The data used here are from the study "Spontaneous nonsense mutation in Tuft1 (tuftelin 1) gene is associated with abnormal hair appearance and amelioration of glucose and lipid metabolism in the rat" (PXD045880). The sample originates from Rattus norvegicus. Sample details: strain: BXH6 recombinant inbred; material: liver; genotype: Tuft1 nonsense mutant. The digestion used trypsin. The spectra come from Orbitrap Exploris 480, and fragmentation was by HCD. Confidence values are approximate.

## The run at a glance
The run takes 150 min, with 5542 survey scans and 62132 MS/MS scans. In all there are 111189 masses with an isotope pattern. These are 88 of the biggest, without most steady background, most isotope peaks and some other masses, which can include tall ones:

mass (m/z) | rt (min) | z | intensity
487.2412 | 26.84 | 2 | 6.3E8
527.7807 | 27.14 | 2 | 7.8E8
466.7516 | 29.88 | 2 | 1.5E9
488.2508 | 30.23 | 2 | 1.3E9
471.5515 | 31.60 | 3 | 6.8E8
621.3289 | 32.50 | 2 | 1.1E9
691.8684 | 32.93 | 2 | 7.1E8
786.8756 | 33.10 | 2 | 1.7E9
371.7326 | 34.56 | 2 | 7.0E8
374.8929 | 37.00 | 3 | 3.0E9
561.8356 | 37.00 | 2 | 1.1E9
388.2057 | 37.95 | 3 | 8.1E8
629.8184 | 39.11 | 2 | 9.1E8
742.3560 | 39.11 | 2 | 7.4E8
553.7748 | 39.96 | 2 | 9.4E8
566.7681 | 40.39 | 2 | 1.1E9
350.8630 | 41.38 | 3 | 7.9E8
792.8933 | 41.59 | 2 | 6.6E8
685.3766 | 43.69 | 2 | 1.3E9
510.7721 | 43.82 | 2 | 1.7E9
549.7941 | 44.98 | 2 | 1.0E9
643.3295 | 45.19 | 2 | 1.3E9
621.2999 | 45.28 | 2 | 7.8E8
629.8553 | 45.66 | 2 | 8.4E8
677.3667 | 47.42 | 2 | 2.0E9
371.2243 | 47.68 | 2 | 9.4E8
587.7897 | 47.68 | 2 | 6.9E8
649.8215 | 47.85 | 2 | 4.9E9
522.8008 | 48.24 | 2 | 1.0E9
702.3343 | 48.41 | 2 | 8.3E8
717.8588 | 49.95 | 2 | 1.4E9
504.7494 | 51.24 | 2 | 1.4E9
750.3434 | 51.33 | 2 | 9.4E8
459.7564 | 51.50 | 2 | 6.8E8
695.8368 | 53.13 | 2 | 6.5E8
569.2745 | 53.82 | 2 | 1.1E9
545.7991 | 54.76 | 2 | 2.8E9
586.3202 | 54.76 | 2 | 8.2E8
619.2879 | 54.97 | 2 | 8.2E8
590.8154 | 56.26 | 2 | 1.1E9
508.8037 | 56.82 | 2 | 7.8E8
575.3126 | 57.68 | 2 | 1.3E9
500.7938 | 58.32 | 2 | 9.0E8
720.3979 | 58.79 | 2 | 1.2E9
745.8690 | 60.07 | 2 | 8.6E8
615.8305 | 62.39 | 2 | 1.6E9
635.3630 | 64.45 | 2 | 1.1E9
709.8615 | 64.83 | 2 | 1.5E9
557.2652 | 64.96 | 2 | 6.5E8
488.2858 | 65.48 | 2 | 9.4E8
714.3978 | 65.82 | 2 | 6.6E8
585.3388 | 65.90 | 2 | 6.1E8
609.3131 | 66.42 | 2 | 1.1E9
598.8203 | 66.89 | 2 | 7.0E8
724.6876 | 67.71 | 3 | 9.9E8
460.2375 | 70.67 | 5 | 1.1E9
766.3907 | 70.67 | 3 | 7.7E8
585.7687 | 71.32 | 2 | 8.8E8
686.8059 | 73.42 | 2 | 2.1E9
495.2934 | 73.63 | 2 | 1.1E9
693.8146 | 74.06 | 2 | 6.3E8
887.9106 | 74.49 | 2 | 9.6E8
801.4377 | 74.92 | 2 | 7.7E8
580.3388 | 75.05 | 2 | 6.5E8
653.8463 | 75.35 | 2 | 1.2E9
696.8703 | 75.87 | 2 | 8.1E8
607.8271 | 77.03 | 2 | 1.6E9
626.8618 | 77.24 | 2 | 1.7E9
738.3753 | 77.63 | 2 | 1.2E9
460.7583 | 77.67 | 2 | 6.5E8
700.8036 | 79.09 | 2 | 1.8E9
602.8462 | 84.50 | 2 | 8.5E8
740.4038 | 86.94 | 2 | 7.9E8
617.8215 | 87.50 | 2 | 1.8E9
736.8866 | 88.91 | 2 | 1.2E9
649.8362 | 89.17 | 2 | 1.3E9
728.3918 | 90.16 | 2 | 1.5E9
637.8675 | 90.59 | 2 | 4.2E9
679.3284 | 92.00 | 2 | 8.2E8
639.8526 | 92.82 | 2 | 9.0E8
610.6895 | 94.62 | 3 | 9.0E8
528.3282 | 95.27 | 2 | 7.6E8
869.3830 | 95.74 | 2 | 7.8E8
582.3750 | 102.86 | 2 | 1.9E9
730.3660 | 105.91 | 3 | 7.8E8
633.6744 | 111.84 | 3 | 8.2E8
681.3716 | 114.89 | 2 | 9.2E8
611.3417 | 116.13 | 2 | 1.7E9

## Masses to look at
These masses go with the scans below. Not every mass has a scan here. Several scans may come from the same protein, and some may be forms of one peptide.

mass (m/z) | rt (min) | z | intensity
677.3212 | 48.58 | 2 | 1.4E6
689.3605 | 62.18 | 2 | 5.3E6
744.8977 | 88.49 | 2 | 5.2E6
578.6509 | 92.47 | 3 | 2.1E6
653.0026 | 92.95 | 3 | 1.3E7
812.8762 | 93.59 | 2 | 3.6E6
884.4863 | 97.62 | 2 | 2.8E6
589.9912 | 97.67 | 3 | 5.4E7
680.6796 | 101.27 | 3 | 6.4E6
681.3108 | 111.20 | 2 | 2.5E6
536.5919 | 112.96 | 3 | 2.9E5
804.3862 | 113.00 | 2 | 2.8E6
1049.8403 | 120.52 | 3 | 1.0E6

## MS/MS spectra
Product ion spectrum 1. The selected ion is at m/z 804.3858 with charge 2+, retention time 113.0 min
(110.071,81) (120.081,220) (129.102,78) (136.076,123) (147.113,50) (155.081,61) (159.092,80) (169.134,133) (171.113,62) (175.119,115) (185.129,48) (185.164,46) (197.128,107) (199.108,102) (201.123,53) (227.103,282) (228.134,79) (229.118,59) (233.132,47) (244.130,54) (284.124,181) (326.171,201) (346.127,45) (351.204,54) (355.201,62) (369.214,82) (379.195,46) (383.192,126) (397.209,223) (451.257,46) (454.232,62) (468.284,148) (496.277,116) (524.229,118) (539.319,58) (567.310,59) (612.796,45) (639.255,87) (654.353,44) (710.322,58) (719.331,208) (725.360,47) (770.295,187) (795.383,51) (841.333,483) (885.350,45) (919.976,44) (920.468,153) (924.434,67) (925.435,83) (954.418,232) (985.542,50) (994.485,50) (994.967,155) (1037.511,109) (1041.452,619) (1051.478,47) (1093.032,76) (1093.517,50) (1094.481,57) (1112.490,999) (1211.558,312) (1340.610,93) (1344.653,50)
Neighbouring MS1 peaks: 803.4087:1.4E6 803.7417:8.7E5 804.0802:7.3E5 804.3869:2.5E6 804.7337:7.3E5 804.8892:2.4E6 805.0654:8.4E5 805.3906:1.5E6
Candidates, best first: {"LGPEVASLAMDSLC(mmts)R": "firm, 99%"}
Annotated peaks:
155.08 → internal-GP
171.11 → b2
175.12 → y1
185.13 → internal-LA
199.11 → internal-PE-CO
201.12 → internal-SL
227.10 → internal-PE
229.12 → internal-EV
284.12 → internal-GPE
326.17 → internal-PEV
369.21 → a4
379.20 → b4-H2O
383.19 → internal-GPEV
397.21 → b4
468.28 → a5
496.28 → b5
524.23 → y4
539.32 → a6
567.31 → b6
639.26 → y5
654.35 → b7
710.32 → y13-H2O++
719.33 → y13++
770.30 → y6
795.38 → precursor-H2O++
841.33 → y7
954.42 → y8
1041.45 → y9
1094.48 → y10-H2O
1112.49 → y10
1211.56 → y11
1340.61 → y12

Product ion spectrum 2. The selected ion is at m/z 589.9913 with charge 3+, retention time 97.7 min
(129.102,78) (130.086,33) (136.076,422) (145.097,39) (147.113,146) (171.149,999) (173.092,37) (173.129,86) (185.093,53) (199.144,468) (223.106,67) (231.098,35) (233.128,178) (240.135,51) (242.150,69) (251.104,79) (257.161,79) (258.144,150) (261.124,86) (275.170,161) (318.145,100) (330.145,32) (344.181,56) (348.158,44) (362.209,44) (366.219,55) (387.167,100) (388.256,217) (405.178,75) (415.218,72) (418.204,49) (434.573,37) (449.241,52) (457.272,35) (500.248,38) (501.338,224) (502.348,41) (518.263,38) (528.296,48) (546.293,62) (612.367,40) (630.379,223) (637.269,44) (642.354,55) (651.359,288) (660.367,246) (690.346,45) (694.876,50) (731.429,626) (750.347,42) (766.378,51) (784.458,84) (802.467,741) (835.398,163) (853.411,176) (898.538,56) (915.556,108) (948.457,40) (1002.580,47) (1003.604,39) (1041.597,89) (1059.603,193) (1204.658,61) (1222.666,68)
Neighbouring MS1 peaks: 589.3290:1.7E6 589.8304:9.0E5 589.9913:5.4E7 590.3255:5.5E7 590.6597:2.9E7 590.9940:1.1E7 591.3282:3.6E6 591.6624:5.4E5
Candidates, best first: {"VVYSPYGSLATEILQK": "firm, 99%"}
Annotated peaks:
129.10 → y1-H2O
130.09 → y1-NH3
136.08 → Y immonium
145.10 → internal-AT-CO
147.11 → y1
171.15 → a2
173.09 → internal-AT
185.09 → internal-SP
199.14 → b2
223.11 → internal-YS-CO
231.10 → internal-TE
233.13 → internal-PY-CO
242.15 → internal-LQ
251.10 → internal-YS
257.16 → y2-H2O
258.14 → y2-NH3
261.12 → internal-PY
275.17 → y2
318.15 → internal-PYG
330.15 → internal-YSP-H2O
344.18 → internal-TEI
348.16 → internal-YSP
362.21 → b3
366.22 → y6++
388.26 → y3
405.18 → internal-SPYG
415.22 → internal-LATE
449.24 → b4
501.34 → y4
518.26 → internal-PYGSL
546.29 → b5
612.37 → y5-H2O
630.38 → y5
651.36 → y12-H2O++
660.37 → y12++
694.88 → y13-H2O++
731.43 → y6
766.38 → b7
784.46 → y7-H2O
802.47 → y7
835.40 → b8-H2O
853.41 → b8
915.56 → y8
1002.58 → y9
1041.60 → y10-H2O
1059.60 → y10
1204.66 → y11-H2O
1222.67 → y11

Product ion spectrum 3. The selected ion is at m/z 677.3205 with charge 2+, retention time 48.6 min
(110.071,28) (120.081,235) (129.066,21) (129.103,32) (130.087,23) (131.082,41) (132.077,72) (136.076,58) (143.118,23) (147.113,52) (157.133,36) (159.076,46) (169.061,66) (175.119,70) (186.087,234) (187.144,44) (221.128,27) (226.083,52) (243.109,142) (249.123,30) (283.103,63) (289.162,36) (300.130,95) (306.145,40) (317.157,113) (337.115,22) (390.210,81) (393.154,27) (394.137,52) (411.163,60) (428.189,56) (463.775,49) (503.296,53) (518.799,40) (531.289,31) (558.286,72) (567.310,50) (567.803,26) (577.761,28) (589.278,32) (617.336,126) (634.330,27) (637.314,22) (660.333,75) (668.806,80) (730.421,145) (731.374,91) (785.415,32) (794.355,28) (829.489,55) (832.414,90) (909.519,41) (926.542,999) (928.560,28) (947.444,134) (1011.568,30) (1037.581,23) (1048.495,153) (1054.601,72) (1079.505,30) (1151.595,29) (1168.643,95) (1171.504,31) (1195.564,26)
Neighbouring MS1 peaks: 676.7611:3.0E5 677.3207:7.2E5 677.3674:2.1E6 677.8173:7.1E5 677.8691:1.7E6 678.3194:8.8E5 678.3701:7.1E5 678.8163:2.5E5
Candidates, best first: {"SAFTDTAEENIR": "firm, 99%"}
Annotated peaks:
120.08 → F immonium
131.08 → a2
159.08 → b2
175.12 → y1
306.15 → b3
531.29 → y4
589.28 → y10-H2O++
660.33 → y5
668.81 → precursor-NH3++
731.37 → y6
832.41 → y7
947.44 → y8
1048.50 → y9
1195.56 → y10

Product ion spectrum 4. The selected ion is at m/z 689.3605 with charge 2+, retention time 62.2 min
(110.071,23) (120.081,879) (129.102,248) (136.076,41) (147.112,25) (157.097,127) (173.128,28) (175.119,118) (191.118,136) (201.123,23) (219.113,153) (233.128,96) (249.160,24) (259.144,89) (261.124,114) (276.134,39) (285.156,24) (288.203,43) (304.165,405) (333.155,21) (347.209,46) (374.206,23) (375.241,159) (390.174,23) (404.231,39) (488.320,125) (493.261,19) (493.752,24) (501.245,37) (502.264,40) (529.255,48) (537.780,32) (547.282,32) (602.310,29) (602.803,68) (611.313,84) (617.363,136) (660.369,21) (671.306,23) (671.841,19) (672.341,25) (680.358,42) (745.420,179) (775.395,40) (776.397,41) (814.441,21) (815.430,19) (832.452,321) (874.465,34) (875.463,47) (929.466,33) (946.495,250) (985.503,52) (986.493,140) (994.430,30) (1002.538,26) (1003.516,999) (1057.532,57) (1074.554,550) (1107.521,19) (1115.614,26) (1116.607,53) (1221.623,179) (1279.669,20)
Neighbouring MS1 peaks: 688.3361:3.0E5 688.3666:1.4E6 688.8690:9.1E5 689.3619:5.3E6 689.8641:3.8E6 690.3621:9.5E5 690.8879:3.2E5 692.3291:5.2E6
Candidates, best first: {"GVFAGNSQELSIR": "firm, 99%"}
Annotated peaks:
120.08 → F immonium
129.10 → a2
157.10 → b2
173.13 → internal-LS-CO
175.12 → y1
191.12 → internal-FA-CO
201.12 → internal-LS
219.11 → internal-FA
276.13 → internal-FAG
288.20 → y2
304.17 → b3
390.17 → internal-FAGN
488.32 → y4
493.26 → y9-H2O++
493.75 → y9-NH3++
502.26 → y9++
537.78 → y10++
602.31 → y11-H2O++
602.80 → y11-NH3++
611.31 → y11++
617.36 → y5
680.36 → precursor-H2O++
745.42 → y6
814.44 → y7-H2O
815.43 → y7-NH3
832.45 → y7
929.47 → y8-NH3
946.50 → y8
985.50 → y9-H2O
986.49 → y9-NH3
1003.52 → y9
1057.53 → y10-NH3
1074.55 → y10
1221.62 → y11

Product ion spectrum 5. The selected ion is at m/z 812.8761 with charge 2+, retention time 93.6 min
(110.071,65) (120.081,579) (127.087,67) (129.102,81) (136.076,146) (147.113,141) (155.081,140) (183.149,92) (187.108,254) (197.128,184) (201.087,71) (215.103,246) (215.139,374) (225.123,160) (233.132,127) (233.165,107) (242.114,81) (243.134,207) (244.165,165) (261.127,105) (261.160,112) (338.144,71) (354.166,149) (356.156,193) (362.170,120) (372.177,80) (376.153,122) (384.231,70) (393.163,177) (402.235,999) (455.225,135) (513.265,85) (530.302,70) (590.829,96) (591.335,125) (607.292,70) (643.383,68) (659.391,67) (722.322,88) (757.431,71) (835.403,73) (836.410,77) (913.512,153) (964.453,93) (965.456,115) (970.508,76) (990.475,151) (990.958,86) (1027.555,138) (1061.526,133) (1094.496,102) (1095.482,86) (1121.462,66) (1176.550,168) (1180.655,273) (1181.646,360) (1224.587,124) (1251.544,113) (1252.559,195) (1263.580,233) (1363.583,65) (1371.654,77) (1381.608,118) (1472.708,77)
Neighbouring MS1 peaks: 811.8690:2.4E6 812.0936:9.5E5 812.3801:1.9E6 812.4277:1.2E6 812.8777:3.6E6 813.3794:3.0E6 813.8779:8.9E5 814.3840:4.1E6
Candidates, best first: {"DVFSC(mmts)NVGNLQPGTK": "firm, 99%"}
Annotated peaks:
120.08 → F immonium
129.10 → y1-H2O
147.11 → y1
187.11 → a2
215.10 → b2
362.17 → b3
384.23 → y4-H2O
402.24 → y4
513.27 → y5-NH3
530.30 → y5
643.38 → y6
757.43 → y7
913.51 → y9
1027.56 → y10
1176.55 → y11
1263.58 → y12
Probable co-eluting peptide: ELEASEELDTIC(mmts)PK (2+), giving b2 243.13, y2 244.17, b3 372.18, y3 393.16, y5 607.29, y6 722.32, y7 835.40, y8 964.45

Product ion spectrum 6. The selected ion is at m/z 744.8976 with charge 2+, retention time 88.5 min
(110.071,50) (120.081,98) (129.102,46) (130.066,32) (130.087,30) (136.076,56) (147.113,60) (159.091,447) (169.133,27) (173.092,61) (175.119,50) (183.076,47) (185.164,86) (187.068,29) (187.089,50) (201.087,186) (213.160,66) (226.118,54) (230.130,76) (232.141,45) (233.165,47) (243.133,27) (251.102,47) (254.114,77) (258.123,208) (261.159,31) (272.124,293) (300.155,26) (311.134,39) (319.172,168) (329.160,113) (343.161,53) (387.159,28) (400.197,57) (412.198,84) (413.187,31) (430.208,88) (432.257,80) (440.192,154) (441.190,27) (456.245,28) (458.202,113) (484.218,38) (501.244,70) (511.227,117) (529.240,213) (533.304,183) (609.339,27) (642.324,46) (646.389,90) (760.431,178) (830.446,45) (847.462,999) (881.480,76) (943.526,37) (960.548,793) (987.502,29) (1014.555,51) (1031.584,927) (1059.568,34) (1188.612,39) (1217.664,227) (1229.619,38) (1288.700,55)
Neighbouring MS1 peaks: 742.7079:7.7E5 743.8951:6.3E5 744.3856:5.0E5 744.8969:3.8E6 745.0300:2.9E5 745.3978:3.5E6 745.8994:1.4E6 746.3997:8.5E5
Candidates, best first: {"EAAWAISNLTISGR": "firm, 99%"}
Annotated peaks:
159.09 → W immonium
173.09 → a2
175.12 → y1
183.08 → b2-H2O
201.09 → b2
230.13 → internal-AW-CO
232.14 → y2
254.11 → b3-H2O
258.12 → internal-AW
272.12 → b3
319.17 → y3
329.16 → internal-AAW
400.20 → internal-AAWA
430.21 → a4
432.26 → y4
440.19 → b4-H2O
458.20 → b4
501.24 → a5
511.23 → b5-H2O
529.24 → b5
533.30 → y5
609.34 → y11++
642.32 → b6
646.39 → y6
760.43 → y7
847.46 → y8
943.53 → y9-NH3
960.55 → y9
1014.56 → y10-NH3
1031.58 → y10
1217.66 → y11
1288.70 → y12

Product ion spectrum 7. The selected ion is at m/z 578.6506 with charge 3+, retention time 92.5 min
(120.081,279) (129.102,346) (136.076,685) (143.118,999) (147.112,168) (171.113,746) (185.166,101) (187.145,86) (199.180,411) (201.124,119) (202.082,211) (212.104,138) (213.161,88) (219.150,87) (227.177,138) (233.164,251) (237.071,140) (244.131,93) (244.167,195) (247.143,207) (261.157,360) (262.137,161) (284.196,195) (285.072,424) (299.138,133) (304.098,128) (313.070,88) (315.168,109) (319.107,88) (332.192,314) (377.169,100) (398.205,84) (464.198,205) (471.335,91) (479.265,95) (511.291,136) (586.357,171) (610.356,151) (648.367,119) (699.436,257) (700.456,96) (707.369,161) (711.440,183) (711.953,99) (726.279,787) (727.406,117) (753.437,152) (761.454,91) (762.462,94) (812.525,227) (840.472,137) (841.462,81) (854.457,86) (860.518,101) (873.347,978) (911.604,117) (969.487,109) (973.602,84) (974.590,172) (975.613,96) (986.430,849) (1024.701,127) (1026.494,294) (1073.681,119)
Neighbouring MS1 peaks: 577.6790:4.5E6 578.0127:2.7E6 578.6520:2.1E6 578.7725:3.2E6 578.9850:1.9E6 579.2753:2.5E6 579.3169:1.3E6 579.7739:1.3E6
Candidates, best first: {"YC(mmts)PNSVLVIIDVKPK": "firm, 99%"}
Annotated peaks:
129.10 → y1-H2O
136.08 → Y immonium
147.11 → y1
244.17 → y2
285.07 → a2
313.07 → b2
471.34 → y4
586.36 → y5
699.44 → y6
711.44 → y13++
812.53 → y7
911.60 → y8
Probable co-eluting peptide: AVLFC(mmts)LSDDK (2+), giving b2 171.11, b3 284.20, y3 377.17, y4 464.20, y6 726.28, y7 873.35, y8 986.43

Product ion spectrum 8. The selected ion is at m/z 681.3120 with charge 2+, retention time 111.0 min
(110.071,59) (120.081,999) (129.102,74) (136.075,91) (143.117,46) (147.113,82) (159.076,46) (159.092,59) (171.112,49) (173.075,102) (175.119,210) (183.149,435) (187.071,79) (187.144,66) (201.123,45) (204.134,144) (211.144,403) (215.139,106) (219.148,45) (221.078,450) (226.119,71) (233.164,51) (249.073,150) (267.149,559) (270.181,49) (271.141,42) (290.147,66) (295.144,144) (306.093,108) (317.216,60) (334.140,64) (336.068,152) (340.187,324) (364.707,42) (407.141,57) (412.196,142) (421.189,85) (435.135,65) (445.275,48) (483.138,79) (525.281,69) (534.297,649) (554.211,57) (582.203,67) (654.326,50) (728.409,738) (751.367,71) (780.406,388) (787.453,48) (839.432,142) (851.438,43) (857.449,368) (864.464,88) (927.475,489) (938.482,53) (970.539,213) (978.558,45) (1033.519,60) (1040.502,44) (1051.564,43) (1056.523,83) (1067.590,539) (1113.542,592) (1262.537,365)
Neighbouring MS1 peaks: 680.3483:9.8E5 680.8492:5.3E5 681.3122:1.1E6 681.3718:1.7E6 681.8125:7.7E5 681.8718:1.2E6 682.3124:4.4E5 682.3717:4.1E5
Candidates, best first: {"VC(mmts)GEFVFLMDR": "firm, 99%"}
Annotated peaks:
120.08 → F immonium
175.12 → y1
221.08 → a2
249.07 → b2
290.15 → y2
306.09 → b3
334.14 → internal-GEF
336.07 → internal-C(mmts)GE
407.14 → a4
421.19 → y3
435.14 → b4
483.14 → internal-C(mmts)GEF
554.21 → a5
582.20 → b5
780.41 → y6
927.48 → y7
1056.52 → y8
1113.54 → y9
1262.54 → y10
Probable co-eluting peptide: FFPLEPWQIGK (2+), giving y1 147.11, y2 204.13, b2 295.14, y3 317.22, y4 445.28, y6 728.41, y7 857.45, y8 970.54, y9 1067.59

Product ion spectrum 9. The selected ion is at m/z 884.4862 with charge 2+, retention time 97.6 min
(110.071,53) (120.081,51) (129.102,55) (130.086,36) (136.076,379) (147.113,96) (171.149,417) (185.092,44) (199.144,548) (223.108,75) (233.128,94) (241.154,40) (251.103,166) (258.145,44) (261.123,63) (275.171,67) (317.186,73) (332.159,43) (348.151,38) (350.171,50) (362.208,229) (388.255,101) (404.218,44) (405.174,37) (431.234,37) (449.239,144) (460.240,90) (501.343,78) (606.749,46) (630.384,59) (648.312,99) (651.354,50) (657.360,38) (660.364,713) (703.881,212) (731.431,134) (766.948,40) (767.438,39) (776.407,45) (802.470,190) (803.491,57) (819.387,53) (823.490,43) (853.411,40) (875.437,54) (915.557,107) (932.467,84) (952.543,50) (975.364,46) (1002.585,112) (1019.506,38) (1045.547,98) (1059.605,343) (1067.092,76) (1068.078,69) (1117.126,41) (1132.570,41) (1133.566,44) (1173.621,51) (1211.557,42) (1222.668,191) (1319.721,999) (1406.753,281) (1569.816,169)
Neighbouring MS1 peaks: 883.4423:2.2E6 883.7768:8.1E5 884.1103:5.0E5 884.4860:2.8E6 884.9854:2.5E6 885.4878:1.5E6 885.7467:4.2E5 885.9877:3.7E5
Same neutral mass as scan 2, in a different charge state and at about the same time. The peaks in common include that scan's y5, y6, y7, y8, y9, y10, y11 and y12++.
Candidates, best first: {"VVYSPYGSLATEILQK": "firm, 99%"}
Annotated peaks:
129.10 → y1-H2O
130.09 → y1-NH3
136.08 → Y immonium
147.11 → y1
171.15 → a2
185.09 → internal-SP
199.14 → b2
223.11 → internal-YS-CO
233.13 → internal-PY-CO
251.10 → internal-YS
258.15 → y2-NH3
261.12 → internal-PY
275.17 → y2
332.16 → internal-VYS-H2O
350.17 → internal-VYS
362.21 → b3
388.26 → y3
405.17 → internal-SPYG
431.23 → b4-H2O
449.24 → b4
501.34 → y4
630.38 → y5
651.35 → y12-H2O++
660.36 → y12++
703.88 → y13++
731.43 → y6
776.41 → y14-H2O++
802.47 → y7
853.41 → b8
915.56 → y8
1002.59 → y9
1059.61 → y10
1222.67 → y11
1319.72 → y12
1406.75 → y13
1569.82 → y14

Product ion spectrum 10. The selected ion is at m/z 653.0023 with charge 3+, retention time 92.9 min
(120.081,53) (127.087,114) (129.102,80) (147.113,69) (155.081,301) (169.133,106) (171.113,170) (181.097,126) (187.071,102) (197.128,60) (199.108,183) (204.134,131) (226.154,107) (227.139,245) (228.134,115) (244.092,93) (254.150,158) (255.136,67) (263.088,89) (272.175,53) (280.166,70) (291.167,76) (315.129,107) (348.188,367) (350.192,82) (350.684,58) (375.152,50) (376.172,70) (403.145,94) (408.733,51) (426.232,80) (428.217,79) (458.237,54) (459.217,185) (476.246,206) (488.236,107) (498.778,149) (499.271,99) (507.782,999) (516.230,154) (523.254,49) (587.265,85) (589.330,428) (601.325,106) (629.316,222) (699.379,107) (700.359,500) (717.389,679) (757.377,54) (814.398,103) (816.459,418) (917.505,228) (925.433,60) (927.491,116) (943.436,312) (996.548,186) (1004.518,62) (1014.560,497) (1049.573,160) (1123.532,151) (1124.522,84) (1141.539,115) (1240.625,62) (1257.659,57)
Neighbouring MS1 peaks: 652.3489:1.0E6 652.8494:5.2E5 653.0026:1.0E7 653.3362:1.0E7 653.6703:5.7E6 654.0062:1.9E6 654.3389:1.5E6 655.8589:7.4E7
Candidates, best first: {"GPVC(mmts)LLAGGEPTVQLQGSGK": "firm, 99%"}
Annotated peaks:
127.09 → a2
129.10 → y1-H2O
147.11 → y1
155.08 → b2
169.13 → internal-PV-CO
171.11 → internal-PT-CO
181.10 → internal-PT-H2O
187.07 → internal-GE
197.13 → internal-PV
199.11 → internal-PT
204.13 → y2
226.15 → a3
228.13 → internal-VQ
244.09 → internal-GGE
254.15 → b3
263.09 → internal-C(mmts)L
291.17 → y3
315.13 → internal-AGGE
348.19 → y4
350.19 → y7-H2O++
350.68 → y7-NH3++
375.15 → a4
376.17 → internal-C(mmts)LL
403.15 → b4
408.73 → y8++
426.23 → internal-PTVQ
458.24 → y5-H2O
459.22 → y5-NH3
476.25 → y5
488.24 → a5
498.78 → y10-H2O++
499.27 → y10-NH3++
507.78 → y10++
516.23 → b5
589.33 → y6
629.32 → b6
699.38 → y7-H2O
700.36 → b7
717.39 → y7
757.38 → b8
814.40 → b9
816.46 → y8
917.51 → y9
925.43 → b10-H2O
943.44 → b10
996.55 → y10-H2O
1014.56 → y10
1123.53 → b12-H2O
1141.54 → b12

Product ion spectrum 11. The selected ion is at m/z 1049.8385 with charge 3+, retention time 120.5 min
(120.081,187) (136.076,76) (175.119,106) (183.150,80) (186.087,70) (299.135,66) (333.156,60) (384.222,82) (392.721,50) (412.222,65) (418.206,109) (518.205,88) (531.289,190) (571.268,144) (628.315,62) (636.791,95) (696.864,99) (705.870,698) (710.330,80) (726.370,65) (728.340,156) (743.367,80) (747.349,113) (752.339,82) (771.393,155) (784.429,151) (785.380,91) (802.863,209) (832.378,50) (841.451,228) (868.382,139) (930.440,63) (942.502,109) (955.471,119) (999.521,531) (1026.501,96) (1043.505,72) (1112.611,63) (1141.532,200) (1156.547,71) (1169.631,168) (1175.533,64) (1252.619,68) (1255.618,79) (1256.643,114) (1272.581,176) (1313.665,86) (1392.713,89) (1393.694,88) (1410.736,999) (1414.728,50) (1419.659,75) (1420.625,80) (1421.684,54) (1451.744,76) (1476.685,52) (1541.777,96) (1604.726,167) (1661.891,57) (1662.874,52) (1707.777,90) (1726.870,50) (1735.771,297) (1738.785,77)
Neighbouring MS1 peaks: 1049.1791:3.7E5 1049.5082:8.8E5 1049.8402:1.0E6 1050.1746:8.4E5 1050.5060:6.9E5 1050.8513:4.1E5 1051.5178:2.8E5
Candidates, best first: {"LLHSPHQNVC(mmts)EQAVWALGNIIGDGPQC(mmts)R": "tentative, 60%"}
Annotated peaks:
175.12 → y1
752.34 → b13++
930.44 → b16++
1175.53 → b10

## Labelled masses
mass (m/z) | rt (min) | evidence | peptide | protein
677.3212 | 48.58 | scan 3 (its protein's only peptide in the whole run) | SAFTDTAEENIR | Snx7 (rests on one peptide)
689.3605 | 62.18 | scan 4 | GVFAGNSQELSIR | Ppox
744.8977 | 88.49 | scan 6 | EAAWAISNLTISGR | Kpna4
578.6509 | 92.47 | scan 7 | YC(mmts)PNSVLVIIDVKPK | Psmd7
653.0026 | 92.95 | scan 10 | GPVC(mmts)LLAGGEPTVQLQGSGK | Glyctk
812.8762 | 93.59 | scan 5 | DVFSC(mmts)NVGNLQPGTK | Vwa5a
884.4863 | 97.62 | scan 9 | VVYSPYGSLATEILQK | Ugt1a1
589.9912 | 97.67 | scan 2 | VVYSPYGSLATEILQK | Ugt1a1
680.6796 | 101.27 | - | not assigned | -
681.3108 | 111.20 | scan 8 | VC(mmts)GEFVFLMDR | Vwa5a
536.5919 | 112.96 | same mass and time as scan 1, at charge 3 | LGPEVASLAMDSLC(mmts)R | Ppox
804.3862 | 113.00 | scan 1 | LGPEVASLAMDSLC(mmts)R | Ppox
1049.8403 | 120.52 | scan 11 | LLHSPHQNVC(mmts)EQAVWALGNIIGDGPQC(mmts)R (uncertain) | Kpna4, if the peptide is right

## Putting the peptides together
- Scans 1 and 4: 2 peptides of Amine oxidase (Ppox, D3ZVN7). These scans cover residues 165-192 of its 488 residues.
- Scans 5 and 8: 2 peptides of von Willebrand factor A domain-containing protein 5A (Vwa5a, Q75WE7). These scans cover residues 108-122 and 278-288 of its 822 residues.